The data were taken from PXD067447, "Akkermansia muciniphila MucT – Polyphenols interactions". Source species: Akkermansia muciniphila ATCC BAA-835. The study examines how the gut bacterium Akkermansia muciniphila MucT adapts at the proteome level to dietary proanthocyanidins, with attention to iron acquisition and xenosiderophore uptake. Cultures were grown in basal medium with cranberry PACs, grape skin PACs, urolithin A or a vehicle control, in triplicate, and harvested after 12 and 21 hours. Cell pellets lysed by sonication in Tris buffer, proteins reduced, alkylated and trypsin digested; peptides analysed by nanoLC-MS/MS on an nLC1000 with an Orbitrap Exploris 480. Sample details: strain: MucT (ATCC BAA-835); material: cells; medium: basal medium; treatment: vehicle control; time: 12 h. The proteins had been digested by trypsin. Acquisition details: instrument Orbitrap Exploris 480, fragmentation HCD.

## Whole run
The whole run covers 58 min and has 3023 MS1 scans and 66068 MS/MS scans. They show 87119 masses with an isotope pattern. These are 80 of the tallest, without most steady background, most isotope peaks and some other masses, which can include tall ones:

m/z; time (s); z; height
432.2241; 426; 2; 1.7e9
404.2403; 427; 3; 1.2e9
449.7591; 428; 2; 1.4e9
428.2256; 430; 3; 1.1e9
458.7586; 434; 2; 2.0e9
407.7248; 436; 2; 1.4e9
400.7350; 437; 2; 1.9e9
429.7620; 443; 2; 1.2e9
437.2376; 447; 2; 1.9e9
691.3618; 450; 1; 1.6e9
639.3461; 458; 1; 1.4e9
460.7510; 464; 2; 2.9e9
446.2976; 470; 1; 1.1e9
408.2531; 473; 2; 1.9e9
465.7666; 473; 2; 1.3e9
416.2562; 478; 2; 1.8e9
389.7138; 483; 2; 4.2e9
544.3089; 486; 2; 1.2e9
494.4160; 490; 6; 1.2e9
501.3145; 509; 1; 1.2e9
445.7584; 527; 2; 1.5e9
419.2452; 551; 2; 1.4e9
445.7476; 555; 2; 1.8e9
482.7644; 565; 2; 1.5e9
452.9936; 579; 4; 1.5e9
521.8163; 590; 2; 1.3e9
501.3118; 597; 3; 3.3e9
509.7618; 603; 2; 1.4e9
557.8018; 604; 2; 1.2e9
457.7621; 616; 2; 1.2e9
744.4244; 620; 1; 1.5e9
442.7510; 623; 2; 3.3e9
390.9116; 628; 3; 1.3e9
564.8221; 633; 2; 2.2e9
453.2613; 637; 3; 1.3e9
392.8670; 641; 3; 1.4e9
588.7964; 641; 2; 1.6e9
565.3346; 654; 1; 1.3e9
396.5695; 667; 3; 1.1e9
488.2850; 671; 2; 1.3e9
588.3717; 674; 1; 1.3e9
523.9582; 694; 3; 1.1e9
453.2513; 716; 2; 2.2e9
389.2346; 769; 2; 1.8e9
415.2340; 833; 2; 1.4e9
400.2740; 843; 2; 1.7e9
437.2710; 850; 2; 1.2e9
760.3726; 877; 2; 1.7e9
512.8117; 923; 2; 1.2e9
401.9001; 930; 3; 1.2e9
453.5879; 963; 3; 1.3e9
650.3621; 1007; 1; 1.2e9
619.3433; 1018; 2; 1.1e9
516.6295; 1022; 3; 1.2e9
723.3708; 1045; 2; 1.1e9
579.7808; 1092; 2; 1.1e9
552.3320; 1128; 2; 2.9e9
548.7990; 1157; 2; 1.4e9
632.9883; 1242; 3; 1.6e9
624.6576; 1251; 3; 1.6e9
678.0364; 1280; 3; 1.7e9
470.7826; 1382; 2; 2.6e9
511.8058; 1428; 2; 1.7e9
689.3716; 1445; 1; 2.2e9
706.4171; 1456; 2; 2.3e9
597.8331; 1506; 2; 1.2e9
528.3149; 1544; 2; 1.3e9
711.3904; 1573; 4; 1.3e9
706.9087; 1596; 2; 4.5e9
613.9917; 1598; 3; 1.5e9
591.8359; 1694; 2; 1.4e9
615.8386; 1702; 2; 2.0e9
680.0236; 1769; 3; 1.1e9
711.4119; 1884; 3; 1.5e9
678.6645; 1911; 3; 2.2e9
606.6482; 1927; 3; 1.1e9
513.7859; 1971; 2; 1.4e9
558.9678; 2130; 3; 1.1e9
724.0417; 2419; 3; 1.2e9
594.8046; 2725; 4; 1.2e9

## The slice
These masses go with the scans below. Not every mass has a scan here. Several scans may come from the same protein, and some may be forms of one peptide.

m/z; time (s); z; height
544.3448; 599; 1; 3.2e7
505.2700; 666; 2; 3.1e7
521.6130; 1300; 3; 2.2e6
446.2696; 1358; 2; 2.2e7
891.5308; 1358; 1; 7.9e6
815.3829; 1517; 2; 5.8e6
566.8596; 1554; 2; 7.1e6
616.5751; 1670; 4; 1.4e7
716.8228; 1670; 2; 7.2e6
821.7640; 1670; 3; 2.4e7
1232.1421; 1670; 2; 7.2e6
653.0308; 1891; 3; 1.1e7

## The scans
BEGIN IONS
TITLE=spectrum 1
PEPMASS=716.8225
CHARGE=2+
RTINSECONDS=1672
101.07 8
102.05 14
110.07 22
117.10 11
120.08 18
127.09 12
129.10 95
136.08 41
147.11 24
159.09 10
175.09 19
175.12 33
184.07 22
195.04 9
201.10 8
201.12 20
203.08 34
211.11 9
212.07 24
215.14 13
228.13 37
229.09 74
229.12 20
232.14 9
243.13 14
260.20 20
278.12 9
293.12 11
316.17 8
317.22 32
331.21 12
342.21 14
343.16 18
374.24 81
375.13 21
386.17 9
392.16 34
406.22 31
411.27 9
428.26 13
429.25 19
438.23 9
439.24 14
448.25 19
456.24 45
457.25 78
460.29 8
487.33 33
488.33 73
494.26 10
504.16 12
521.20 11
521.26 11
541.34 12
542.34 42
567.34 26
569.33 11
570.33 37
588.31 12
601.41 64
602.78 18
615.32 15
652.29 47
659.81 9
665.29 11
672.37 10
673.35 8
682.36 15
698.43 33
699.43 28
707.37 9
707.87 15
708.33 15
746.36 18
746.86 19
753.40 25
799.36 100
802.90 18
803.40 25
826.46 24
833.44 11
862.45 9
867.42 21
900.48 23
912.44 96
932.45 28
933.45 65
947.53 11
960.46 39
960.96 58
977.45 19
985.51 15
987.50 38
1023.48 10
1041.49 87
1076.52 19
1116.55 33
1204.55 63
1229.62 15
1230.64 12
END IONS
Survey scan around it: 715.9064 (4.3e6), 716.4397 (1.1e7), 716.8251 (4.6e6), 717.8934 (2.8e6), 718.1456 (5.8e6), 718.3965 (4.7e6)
Matched peaks:
- 175.12: y1 +R
- 406.22: y3 +KC
- 652.29: y5 +MD
- 799.36: y6 +F
- 912.44: y7 +L
- 1041.49: y8 +E
- 1204.55: y9 +Y
- 602.78: y9(2+)
- 229.09: b2 +NN
- 392.16: b3 +Y
- 521.20: b4 +E
- 1023.48: y8-H2O
- 212.07: b2-NH3
- 375.13: b3-NH3
- 201.10: a2
- 102.05: Imm-E
- 120.08: Imm-F
- 136.08: Imm-Y
Likeliest peptide: NNYELFMDKCR - 0.99
From: Uncharacterized protein (Amuc_1144, B2UR85)
Looks chimeric with: AMIESFADHVGVR, 2+, precursor 716.36. Ions: b2 203.08, b3 316.17, y3 331.21, y5 567.34, y6 682.36, y7 753.40, y9 987.50, y10 1116.55, y11 1229.62

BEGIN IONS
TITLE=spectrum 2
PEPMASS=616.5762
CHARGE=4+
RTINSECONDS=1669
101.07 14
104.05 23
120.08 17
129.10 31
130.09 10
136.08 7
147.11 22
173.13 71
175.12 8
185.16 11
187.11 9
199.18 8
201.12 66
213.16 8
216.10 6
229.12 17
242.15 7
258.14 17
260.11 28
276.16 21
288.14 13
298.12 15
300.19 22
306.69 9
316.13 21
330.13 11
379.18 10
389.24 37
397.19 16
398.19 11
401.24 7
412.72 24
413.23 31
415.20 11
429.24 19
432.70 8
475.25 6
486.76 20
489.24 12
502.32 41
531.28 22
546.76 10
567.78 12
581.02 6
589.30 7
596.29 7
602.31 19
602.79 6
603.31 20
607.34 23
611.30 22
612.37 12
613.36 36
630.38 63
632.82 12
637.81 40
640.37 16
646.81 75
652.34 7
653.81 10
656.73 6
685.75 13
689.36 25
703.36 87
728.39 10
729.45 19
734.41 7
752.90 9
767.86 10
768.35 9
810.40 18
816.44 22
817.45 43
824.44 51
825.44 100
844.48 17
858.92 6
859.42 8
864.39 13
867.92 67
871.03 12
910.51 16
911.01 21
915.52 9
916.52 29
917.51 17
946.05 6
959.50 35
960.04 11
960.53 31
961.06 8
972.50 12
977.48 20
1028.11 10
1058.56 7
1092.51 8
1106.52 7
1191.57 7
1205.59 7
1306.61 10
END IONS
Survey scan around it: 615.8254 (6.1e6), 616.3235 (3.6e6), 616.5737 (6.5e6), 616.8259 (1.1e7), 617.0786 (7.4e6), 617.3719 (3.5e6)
Matched peaks:
- 147.11: y1 +K
- 276.16: y2 +E
- 389.24: y3 +L
- 502.32: y4 +I
- 630.38: y5 +Q
- 729.45: y6 +V
- 844.48: y7 +D
- 959.50: y8 +D
- 1058.56: y9 +V
- 201.12: b2 +TV
- 300.19: b3 +V
- 429.24: b4 +E
- 567.78: b10(2+)
- 611.30: b11(2+) +S
- 646.81: b12(2+) +A
- 703.36: b13(2+) +I
- 752.90: b14(2+) +V
- 810.40: b15(2+) +D
- 867.92: b16(2+) +D
- 129.10: y1-H2O
- 130.09: y1-NH3
- 258.14: y2-H2O
- 612.37: y5-H2O
- 613.36: y5-NH3
- 306.69: y5-H2O(2+)
- 637.81: b12-H2O(2+)
- 858.92: b16-H2O(2+)
- 173.13: a2
- 401.24: a4
- 185.16: int IV-CO
- 213.16: int IV
- 229.12: int VE
- 242.15: int QI
- 330.13: int VDD
- 101.07: Imm-Q
- 859.42: b16-H2O(2+) 13C
Likeliest peptide: TVVEPNKNHDSAIVDDVQILEK - 0.99
From: Uncharacterized protein (Amuc_1144, B2UR85)

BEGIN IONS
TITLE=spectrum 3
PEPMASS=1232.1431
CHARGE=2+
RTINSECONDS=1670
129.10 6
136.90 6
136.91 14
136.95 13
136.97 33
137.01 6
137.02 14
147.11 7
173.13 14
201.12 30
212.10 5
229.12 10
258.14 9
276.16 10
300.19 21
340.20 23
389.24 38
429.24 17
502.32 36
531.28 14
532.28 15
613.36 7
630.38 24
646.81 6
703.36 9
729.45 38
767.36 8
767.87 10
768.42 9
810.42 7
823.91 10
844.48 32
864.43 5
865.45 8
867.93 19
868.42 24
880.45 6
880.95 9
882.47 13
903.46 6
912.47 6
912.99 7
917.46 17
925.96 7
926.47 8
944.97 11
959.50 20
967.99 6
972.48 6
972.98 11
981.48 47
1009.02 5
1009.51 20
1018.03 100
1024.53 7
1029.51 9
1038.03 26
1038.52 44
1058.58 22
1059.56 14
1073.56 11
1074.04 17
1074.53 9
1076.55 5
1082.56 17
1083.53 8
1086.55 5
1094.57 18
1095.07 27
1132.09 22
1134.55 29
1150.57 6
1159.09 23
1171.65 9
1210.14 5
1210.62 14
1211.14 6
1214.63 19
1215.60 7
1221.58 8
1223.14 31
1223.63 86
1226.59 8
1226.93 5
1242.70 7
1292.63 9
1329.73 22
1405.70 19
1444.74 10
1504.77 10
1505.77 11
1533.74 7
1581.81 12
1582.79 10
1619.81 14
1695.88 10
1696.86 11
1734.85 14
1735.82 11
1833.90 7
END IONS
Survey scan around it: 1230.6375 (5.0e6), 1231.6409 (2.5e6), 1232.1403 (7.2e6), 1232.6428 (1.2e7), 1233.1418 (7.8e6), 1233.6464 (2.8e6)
Same neutral mass as scan 2, at another charge and at about the same time. Recurring here: that scan's y2, y3, y4, y5, y6, y7, y8 and y9.
Matched peaks:
- 147.11: y1 +K
- 276.16: y2 +E
- 389.24: y3 +L
- 502.32: y4 +I
- 630.38: y5 +Q
- 729.45: y6 +V
- 844.48: y7 +D
- 959.50: y8 +D
- 1058.58: y9 +V
- 1171.65: y10 +I
- 1242.70: y11 +A
- 1329.73: y12 +S
- 1444.74: y13 +D
- 1581.81: y14 +H
- 1695.88: y15 +N
- 912.47: y16(2+) +K
- 1018.03: y18(2+) +PN
- 1082.56: y19(2+) +E
- 1132.09: y20(2+) +V
- 201.12: b2 +TV
- 300.19: b3 +V
- 429.24: b4 +E
- 768.42: b7 +PNK
- 882.47: b8 +N
- 1134.55: b10 +HD
- 1221.58: b11 +S
- 1292.63: b12 +A
- 646.81: b12(2+)
- 1405.70: b13 +I
- 703.36: b13(2+)
- 1504.77: b14 +V
- 1619.81: b15 +D
- 810.42: b15(2+)
- 1734.85: b16 +D
- 867.93: b16(2+)
- 1833.90: b17 +V
- 917.46: b17(2+)
- 981.48: b18(2+) +Q
- 1038.03: b19(2+) +I
- 1094.57: b20(2+) +L
- 1159.09: b21(2+) +E
- 129.10: y1-H2O
- 258.14: y2-H2O
- 613.36: y5-NH3
- 903.46: y16-H2O(2+)
- 1009.02: y18-H2O(2+)
- 1009.51: y18-NH3(2+)
- 1073.56: y19-H2O(2+)
- 1074.04: y19-NH3(2+)
- 865.45: b8-NH3
- 972.48: b18-H2O(2+)
- 972.98: b18-NH3(2+)
- 1029.51: b19-NH3(2+)
- 1150.57: b21-NH3(2+)
- 173.13: a2
- 1223.14: precursor-H2O(2+)
- 1223.63: precursor-NH3(2+)
- 212.10: int PN
- 229.12: int VE
- 340.20: int PNK
- 868.42: b16(2+) 13C
- 1038.52: b19(2+) 13C
- 1095.07: b20(2+) 13C
- 1505.77: b14 13C
Likeliest peptide: TVVEPNKNHDSAIVDDVQILEK - 0.99
From: Uncharacterized protein (Amuc_1144, B2UR85)

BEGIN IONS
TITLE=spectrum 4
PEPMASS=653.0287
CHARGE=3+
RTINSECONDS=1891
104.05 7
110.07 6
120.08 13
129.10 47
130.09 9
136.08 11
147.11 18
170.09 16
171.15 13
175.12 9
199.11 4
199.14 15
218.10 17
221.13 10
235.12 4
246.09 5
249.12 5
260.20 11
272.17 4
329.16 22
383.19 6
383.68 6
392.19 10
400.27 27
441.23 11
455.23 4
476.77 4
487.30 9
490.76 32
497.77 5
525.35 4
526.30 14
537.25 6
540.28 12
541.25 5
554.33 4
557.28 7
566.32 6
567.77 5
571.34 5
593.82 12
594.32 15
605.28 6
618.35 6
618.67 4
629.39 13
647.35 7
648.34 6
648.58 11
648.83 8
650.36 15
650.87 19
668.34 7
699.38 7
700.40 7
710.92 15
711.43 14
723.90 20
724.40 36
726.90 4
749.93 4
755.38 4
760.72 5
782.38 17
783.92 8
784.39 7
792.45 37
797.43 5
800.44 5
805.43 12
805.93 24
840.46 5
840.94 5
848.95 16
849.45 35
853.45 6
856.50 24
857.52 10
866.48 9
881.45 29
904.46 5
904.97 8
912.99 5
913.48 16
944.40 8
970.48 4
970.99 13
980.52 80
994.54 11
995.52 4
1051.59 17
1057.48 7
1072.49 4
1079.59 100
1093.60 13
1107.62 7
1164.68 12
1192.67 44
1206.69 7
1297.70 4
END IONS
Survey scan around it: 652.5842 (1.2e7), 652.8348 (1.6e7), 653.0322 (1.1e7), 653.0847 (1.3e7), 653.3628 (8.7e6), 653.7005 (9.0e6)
Matched peaks:
- 147.11: y1 +K
- 260.20: y2 +L
- 629.39: y11(2+)
- 710.92: y12(2+) +Y
- 792.45: y13(2+) +Y
- 856.50: y14(2+) +K
- 571.34: y14(3+)
- 246.09: b2 +NM
- 537.25: b4 +KY
- 849.45: b14(2+)
- 129.10: y1-H2O
- 130.09: y1-NH3
- 648.34: b10-NH3(2+)
- 784.39: b13-NH3(2+)
- 840.94: b14-NH3(2+)
- 218.10: a2
- 647.35: precursor-NH3(3+)
- 104.05: Imm-M
- 120.08: Imm-F
- 136.08: Imm-Y
Likeliest peptide: NMKYYPIRFVNGTLLK - 0.90
From: Uncharacterized protein (Amuc_1144, B2UR85)

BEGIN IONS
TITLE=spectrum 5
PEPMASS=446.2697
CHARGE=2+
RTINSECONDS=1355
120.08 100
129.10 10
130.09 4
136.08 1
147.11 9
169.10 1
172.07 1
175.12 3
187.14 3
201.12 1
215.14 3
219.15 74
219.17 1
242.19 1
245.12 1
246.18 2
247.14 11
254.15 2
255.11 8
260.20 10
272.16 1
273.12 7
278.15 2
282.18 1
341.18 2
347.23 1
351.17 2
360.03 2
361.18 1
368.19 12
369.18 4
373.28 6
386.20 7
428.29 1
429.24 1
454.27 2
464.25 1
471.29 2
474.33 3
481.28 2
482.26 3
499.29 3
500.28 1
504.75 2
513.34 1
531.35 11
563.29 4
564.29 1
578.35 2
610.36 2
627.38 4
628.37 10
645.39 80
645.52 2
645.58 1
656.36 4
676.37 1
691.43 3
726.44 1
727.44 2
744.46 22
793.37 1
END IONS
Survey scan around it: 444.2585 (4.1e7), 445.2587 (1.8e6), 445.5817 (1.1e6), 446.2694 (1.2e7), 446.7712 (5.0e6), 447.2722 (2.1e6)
Matched peaks:
- 147.11: y1 +K
- 260.20: y2 +L
- 373.28: y3 +L
- 474.33: y4 +T
- 531.35: y5 +G
- 645.39: y6 +N
- 744.46: y7 +V
- 247.14: b2 +FV
- 361.18: b3 +N
- 129.10: y1-H2O
- 130.09: y1-NH3
- 242.19: y2-H2O
- 513.34: y5-H2O
- 627.38: y6-H2O
- 628.37: y6-NH3
- 727.44: y7-NH3
- 219.15: a2
- 172.07: int NG
- 187.14: int TL-CO
- 215.14: int TL
- 254.15: int GTL-H2O
- 255.11: int NGT-H2O
- 272.16: int GTL
- 273.12: int NGT
- 386.20: int NGTL
- 120.08: Imm-F
Likeliest peptide: FVNGTLLK - 0.99
From: Uncharacterized protein (Amuc_1144, B2UR85)

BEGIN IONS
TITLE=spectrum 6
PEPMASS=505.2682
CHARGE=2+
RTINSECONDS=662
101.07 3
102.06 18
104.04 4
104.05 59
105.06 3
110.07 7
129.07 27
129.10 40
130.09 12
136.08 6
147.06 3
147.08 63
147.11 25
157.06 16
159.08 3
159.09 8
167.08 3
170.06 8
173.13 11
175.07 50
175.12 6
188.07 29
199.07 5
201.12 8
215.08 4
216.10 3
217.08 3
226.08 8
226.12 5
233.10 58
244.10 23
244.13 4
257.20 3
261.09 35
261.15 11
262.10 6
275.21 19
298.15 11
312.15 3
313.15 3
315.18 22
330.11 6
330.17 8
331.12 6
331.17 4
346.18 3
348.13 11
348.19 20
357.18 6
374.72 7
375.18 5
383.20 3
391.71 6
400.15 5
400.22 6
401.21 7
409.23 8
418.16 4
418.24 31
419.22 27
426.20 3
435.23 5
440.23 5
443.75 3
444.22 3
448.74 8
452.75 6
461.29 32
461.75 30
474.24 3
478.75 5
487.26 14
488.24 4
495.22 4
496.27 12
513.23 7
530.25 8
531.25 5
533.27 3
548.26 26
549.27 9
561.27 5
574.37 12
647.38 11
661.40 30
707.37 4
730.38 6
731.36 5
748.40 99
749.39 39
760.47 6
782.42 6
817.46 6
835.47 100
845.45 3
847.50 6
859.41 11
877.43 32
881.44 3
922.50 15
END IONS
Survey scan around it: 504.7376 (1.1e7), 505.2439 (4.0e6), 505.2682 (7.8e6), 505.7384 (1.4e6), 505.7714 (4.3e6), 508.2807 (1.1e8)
Matched peaks:
- 147.11: y1 +K
- 275.21: y2 +K
- 461.29: y3 +W
- 574.37: y4 +I
- 661.40: y5 +S
- 374.72: y6(2+) +S
- 835.47: y7 +S
- 418.24: y7(2+)
- 922.50: y8 +S
- 461.75: y8(2+)
- 175.07: b2 +SS
- 129.10: y1-H2O
- 130.09: y1-NH3
- 257.20: y2-H2O
- 817.46: y7-H2O
- 409.23: y7-H2O(2+)
- 452.75: y8-H2O(2+)
- 157.06: b2-H2O
- 244.10: b3-H2O
- 331.12: b4-H2O
- 418.16: b5-H2O
- 147.08: a2
- 496.27: precursor-H2O(2+)
- 474.24: int SSIW
- 159.09: Imm-W
Likeliest peptide: SSSSSIWKK - 0.99
From: Uncharacterized protein (Amuc_1144, B2UR85)
Looks chimeric with: MESLEASNK, 2+, precursor 504.74. Ions: b2 261.09, y2 261.15, b3 348.13, y3 348.19, y4 419.22, y8 877.43

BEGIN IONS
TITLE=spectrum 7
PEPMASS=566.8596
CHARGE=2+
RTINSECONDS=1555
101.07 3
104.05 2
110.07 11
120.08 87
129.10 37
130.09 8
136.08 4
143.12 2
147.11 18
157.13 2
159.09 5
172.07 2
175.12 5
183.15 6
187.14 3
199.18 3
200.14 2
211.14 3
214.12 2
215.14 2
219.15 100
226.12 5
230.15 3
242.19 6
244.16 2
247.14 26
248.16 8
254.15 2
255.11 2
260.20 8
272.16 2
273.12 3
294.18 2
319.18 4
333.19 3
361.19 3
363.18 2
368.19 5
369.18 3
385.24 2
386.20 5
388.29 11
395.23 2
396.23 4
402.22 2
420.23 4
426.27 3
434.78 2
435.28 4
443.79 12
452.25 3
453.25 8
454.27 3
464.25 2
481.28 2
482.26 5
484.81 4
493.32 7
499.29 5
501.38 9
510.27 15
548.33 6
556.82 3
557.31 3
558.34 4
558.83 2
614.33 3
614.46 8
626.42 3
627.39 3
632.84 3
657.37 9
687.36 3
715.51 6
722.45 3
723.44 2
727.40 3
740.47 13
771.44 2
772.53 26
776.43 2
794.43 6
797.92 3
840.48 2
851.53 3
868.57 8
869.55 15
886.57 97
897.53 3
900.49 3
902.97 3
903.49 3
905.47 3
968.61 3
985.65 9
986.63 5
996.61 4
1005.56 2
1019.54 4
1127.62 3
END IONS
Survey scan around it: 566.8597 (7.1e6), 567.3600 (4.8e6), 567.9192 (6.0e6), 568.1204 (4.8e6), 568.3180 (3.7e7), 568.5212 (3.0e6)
Against scan 5, the neutral mass is about 241.18 Da heavier. Shared peaks include scan 5's b2, b3, y1 and y2. Shifted by that mass: that scan's y3 to 614.46 (y5 here), y4 to 715.51 (y6 here), y5 to 772.53 (y7 here), y6 to 886.57 (y8 here), y7 to 985.65 (y9 here).
Matched peaks:
- 147.11: y1 +K
- 260.20: y2 +L
- 388.29: y3 +K
- 501.38: y4 +L
- 614.46: y5 +L
- 715.51: y6 +T
- 772.53: y7 +G
- 886.57: y8 +N
- 443.79: y8(2+)
- 985.65: y9 +V
- 493.32: y9(2+)
- 247.14: b2 +FV
- 361.19: b3 +N
- 129.10: y1-H2O
- 130.09: y1-NH3
- 242.19: y2-H2O
- 868.57: y8-H2O
- 869.55: y8-NH3
- 434.78: y8-H2O(2+)
- 435.28: y8-NH3(2+)
- 484.81: y9-NH3(2+)
- 614.33: b6-H2O
- 219.15: a2
- 333.19: a3
- 558.34: precursor-NH3(2+)
- 172.07: int NG
- 187.14: int TL-CO
- 214.12: int VN
- 215.14: int TL
- 254.15: int GTL-H2O
- 255.11: int NGT-H2O
- 272.16: int GTL
- 273.12: int NGT
- 385.24: int GTLL
- 386.20: int NGTL
- 120.08: Imm-F
Likeliest peptide: FVNGTLLKLK - 0.99
From: Uncharacterized protein (Amuc_1144, B2UR85)

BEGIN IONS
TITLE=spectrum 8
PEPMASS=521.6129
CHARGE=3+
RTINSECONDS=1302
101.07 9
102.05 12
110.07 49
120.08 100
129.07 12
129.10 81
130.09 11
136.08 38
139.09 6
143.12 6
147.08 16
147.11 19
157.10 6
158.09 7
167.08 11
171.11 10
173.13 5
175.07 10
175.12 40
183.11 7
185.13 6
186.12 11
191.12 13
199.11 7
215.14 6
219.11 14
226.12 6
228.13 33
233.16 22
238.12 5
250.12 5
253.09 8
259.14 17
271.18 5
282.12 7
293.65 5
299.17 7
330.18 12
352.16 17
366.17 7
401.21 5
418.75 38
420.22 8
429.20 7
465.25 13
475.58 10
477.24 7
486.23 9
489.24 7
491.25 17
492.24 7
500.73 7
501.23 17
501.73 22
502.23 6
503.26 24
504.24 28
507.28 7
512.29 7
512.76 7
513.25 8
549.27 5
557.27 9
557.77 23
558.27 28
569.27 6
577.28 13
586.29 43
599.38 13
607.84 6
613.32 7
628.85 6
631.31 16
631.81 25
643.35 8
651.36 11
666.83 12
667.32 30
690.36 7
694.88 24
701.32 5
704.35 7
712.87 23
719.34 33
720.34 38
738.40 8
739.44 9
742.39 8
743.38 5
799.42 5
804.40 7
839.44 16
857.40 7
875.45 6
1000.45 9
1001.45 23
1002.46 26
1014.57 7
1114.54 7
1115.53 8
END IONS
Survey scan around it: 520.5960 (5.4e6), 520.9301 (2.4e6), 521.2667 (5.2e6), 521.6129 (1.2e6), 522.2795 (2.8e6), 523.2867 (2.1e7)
Compared with scan 6, the neutral mass is about 553.30 Da heavier. Shared peaks include scan 6's b2 and y1. Shifted by that mass, divided by the ion's charge: that scan's y3 to 1014.57 (y7 here), y6(2+) to 651.36 (y10(2+) here), y7(2+) to 694.88 (y11(2+) here), y8(2+) to 738.40 (y12(2+) here).
Matched peaks:
- 147.11: y1 +K
- 1014.57: y7
- 607.84: y9(2+) +SI
- 651.36: y10(2+) +S
- 694.88: y11(2+) +S
- 738.40: y12(2+) +S
- 175.07: b2 +SS
- 129.10: y1-H2O
- 130.09: y1-NH3
- 147.08: a2
- 136.08: Imm-Y
Likeliest peptide: SSSSSIWKKYYVK - 0.75
From: Uncharacterized protein (Amuc_1144, B2UR85), if the peptide is right
Looks chimeric with: AGVAFIGSHPMAGSEK, 3+, precursor 520.26. Ions: b2 129.07, b3 228.13, b4 299.17, y7 719.34, y10 1000.45

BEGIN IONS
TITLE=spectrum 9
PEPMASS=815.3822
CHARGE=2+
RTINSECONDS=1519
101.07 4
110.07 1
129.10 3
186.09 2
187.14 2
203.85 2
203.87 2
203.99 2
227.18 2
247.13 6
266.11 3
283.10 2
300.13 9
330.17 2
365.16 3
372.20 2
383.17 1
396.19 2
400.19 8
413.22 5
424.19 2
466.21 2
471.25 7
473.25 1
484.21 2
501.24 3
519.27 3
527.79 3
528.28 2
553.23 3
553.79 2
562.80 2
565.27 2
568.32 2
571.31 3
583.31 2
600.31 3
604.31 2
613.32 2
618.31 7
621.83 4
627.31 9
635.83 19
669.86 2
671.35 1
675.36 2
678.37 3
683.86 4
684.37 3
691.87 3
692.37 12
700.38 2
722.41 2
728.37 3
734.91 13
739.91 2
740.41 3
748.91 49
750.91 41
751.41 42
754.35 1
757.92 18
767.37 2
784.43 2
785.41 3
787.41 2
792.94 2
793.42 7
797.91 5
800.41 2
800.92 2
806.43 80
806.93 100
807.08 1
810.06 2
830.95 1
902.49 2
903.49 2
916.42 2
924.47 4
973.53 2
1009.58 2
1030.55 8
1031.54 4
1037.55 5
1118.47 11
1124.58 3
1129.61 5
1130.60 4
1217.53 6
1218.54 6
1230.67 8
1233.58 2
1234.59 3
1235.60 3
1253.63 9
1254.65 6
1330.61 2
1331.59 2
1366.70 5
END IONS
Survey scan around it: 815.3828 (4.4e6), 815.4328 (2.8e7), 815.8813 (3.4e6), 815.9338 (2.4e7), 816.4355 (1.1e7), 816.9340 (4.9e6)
Matched peaks:
- 424.19: y4
- 553.23: y5 +E
- 916.42: y8 +YSI
- 1118.47: y10 +SD
- 1217.53: y11 +V
- 1330.61: y12 +L
- 300.13: b3 +NGQ
- 413.22: b4 +L
- 129.10: y1-H2O
- 283.10: b3-NH3
- 396.19: b4-NH3
- 101.07: Imm-Q
- 1218.54: y11 13C
Likeliest peptide: NGQLVSDYSIECSSK - 0.90
From: Uncharacterized protein (Amuc_1144, B2UR85)

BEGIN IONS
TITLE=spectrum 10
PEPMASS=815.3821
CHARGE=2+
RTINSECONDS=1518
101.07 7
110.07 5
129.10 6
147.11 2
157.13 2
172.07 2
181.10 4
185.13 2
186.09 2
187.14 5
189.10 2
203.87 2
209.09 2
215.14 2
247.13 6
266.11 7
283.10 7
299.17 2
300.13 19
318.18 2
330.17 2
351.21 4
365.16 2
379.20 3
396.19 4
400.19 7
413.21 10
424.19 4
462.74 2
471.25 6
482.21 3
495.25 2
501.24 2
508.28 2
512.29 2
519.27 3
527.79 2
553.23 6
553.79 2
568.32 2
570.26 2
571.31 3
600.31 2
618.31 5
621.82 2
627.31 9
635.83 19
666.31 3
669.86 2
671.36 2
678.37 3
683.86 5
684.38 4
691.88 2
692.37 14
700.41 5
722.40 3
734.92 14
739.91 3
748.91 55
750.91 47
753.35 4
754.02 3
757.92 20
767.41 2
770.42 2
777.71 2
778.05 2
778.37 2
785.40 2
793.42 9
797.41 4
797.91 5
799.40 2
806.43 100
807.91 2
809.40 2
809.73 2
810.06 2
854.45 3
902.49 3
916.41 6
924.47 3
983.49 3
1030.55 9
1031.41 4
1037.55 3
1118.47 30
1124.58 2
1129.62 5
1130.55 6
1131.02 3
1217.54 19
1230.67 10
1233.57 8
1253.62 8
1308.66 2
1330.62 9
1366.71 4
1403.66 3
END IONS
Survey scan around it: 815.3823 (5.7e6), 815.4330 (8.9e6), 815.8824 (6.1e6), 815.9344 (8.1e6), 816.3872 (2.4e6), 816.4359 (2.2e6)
Same precursor as scan 9 and at about the same time. The peaks in common include that scan's b3, b4, y4, y5, y8, y10, y11 and y12.
Matched peaks:
- 147.11: y1 +K
- 424.19: y4 +CSS
- 553.23: y5 +E
- 666.31: y6 +I
- 753.35: y7 +S
- 916.41: y8 +Y
- 1118.47: y10 +SD
- 1217.54: y11 +V
- 1330.62: y12 +L
- 172.07: b2 +NG
- 300.13: b3 +Q
- 413.21: b4 +L
- 512.29: b5 +V
- 129.10: y1-H2O
- 283.10: b3-NH3
- 396.19: b4-NH3
- 495.25: b5-NH3
- 101.07: Imm-Q
Likeliest peptide: NGQLVSDYSIECSSK - 0.90
From: Uncharacterized protein (Amuc_1144, B2UR85)

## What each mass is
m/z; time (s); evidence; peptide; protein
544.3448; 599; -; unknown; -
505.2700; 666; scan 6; SSSSSIWKK; Uncharacterized protein (B2UR85)
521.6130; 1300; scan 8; SSSSSIWKKYYVK (uncertain); Uncharacterized protein (B2UR85), if the peptide is right
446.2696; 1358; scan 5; FVNGTLLK; Uncharacterized protein (B2UR85)
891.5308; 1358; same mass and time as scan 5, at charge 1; FVNGTLLK; Uncharacterized protein (B2UR85)
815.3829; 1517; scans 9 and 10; NGQLVSDYSIECSSK; Uncharacterized protein (B2UR85)
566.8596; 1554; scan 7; FVNGTLLKLK; Uncharacterized protein (B2UR85)
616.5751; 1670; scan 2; TVVEPNKNHDSAIVDDVQILEK; Uncharacterized protein (B2UR85)
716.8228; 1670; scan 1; NNYELFMDKCR; Uncharacterized protein (B2UR85)
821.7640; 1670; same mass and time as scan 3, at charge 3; TVVEPNKNHDSAIVDDVQILEK; Uncharacterized protein (B2UR85)
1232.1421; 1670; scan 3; TVVEPNKNHDSAIVDDVQILEK; Uncharacterized protein (B2UR85)
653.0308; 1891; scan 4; NMKYYPIRFVNGTLLK; Uncharacterized protein (B2UR85)

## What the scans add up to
- Scans 1, 2, 3, 4, 5, 6, 7, 9 and 10: 7 peptides of Uncharacterized protein (Amuc_1144, B2UR85). These scans cover residues 23-53 and 113-156 of its 192 residues. Scan 8 may belong here too.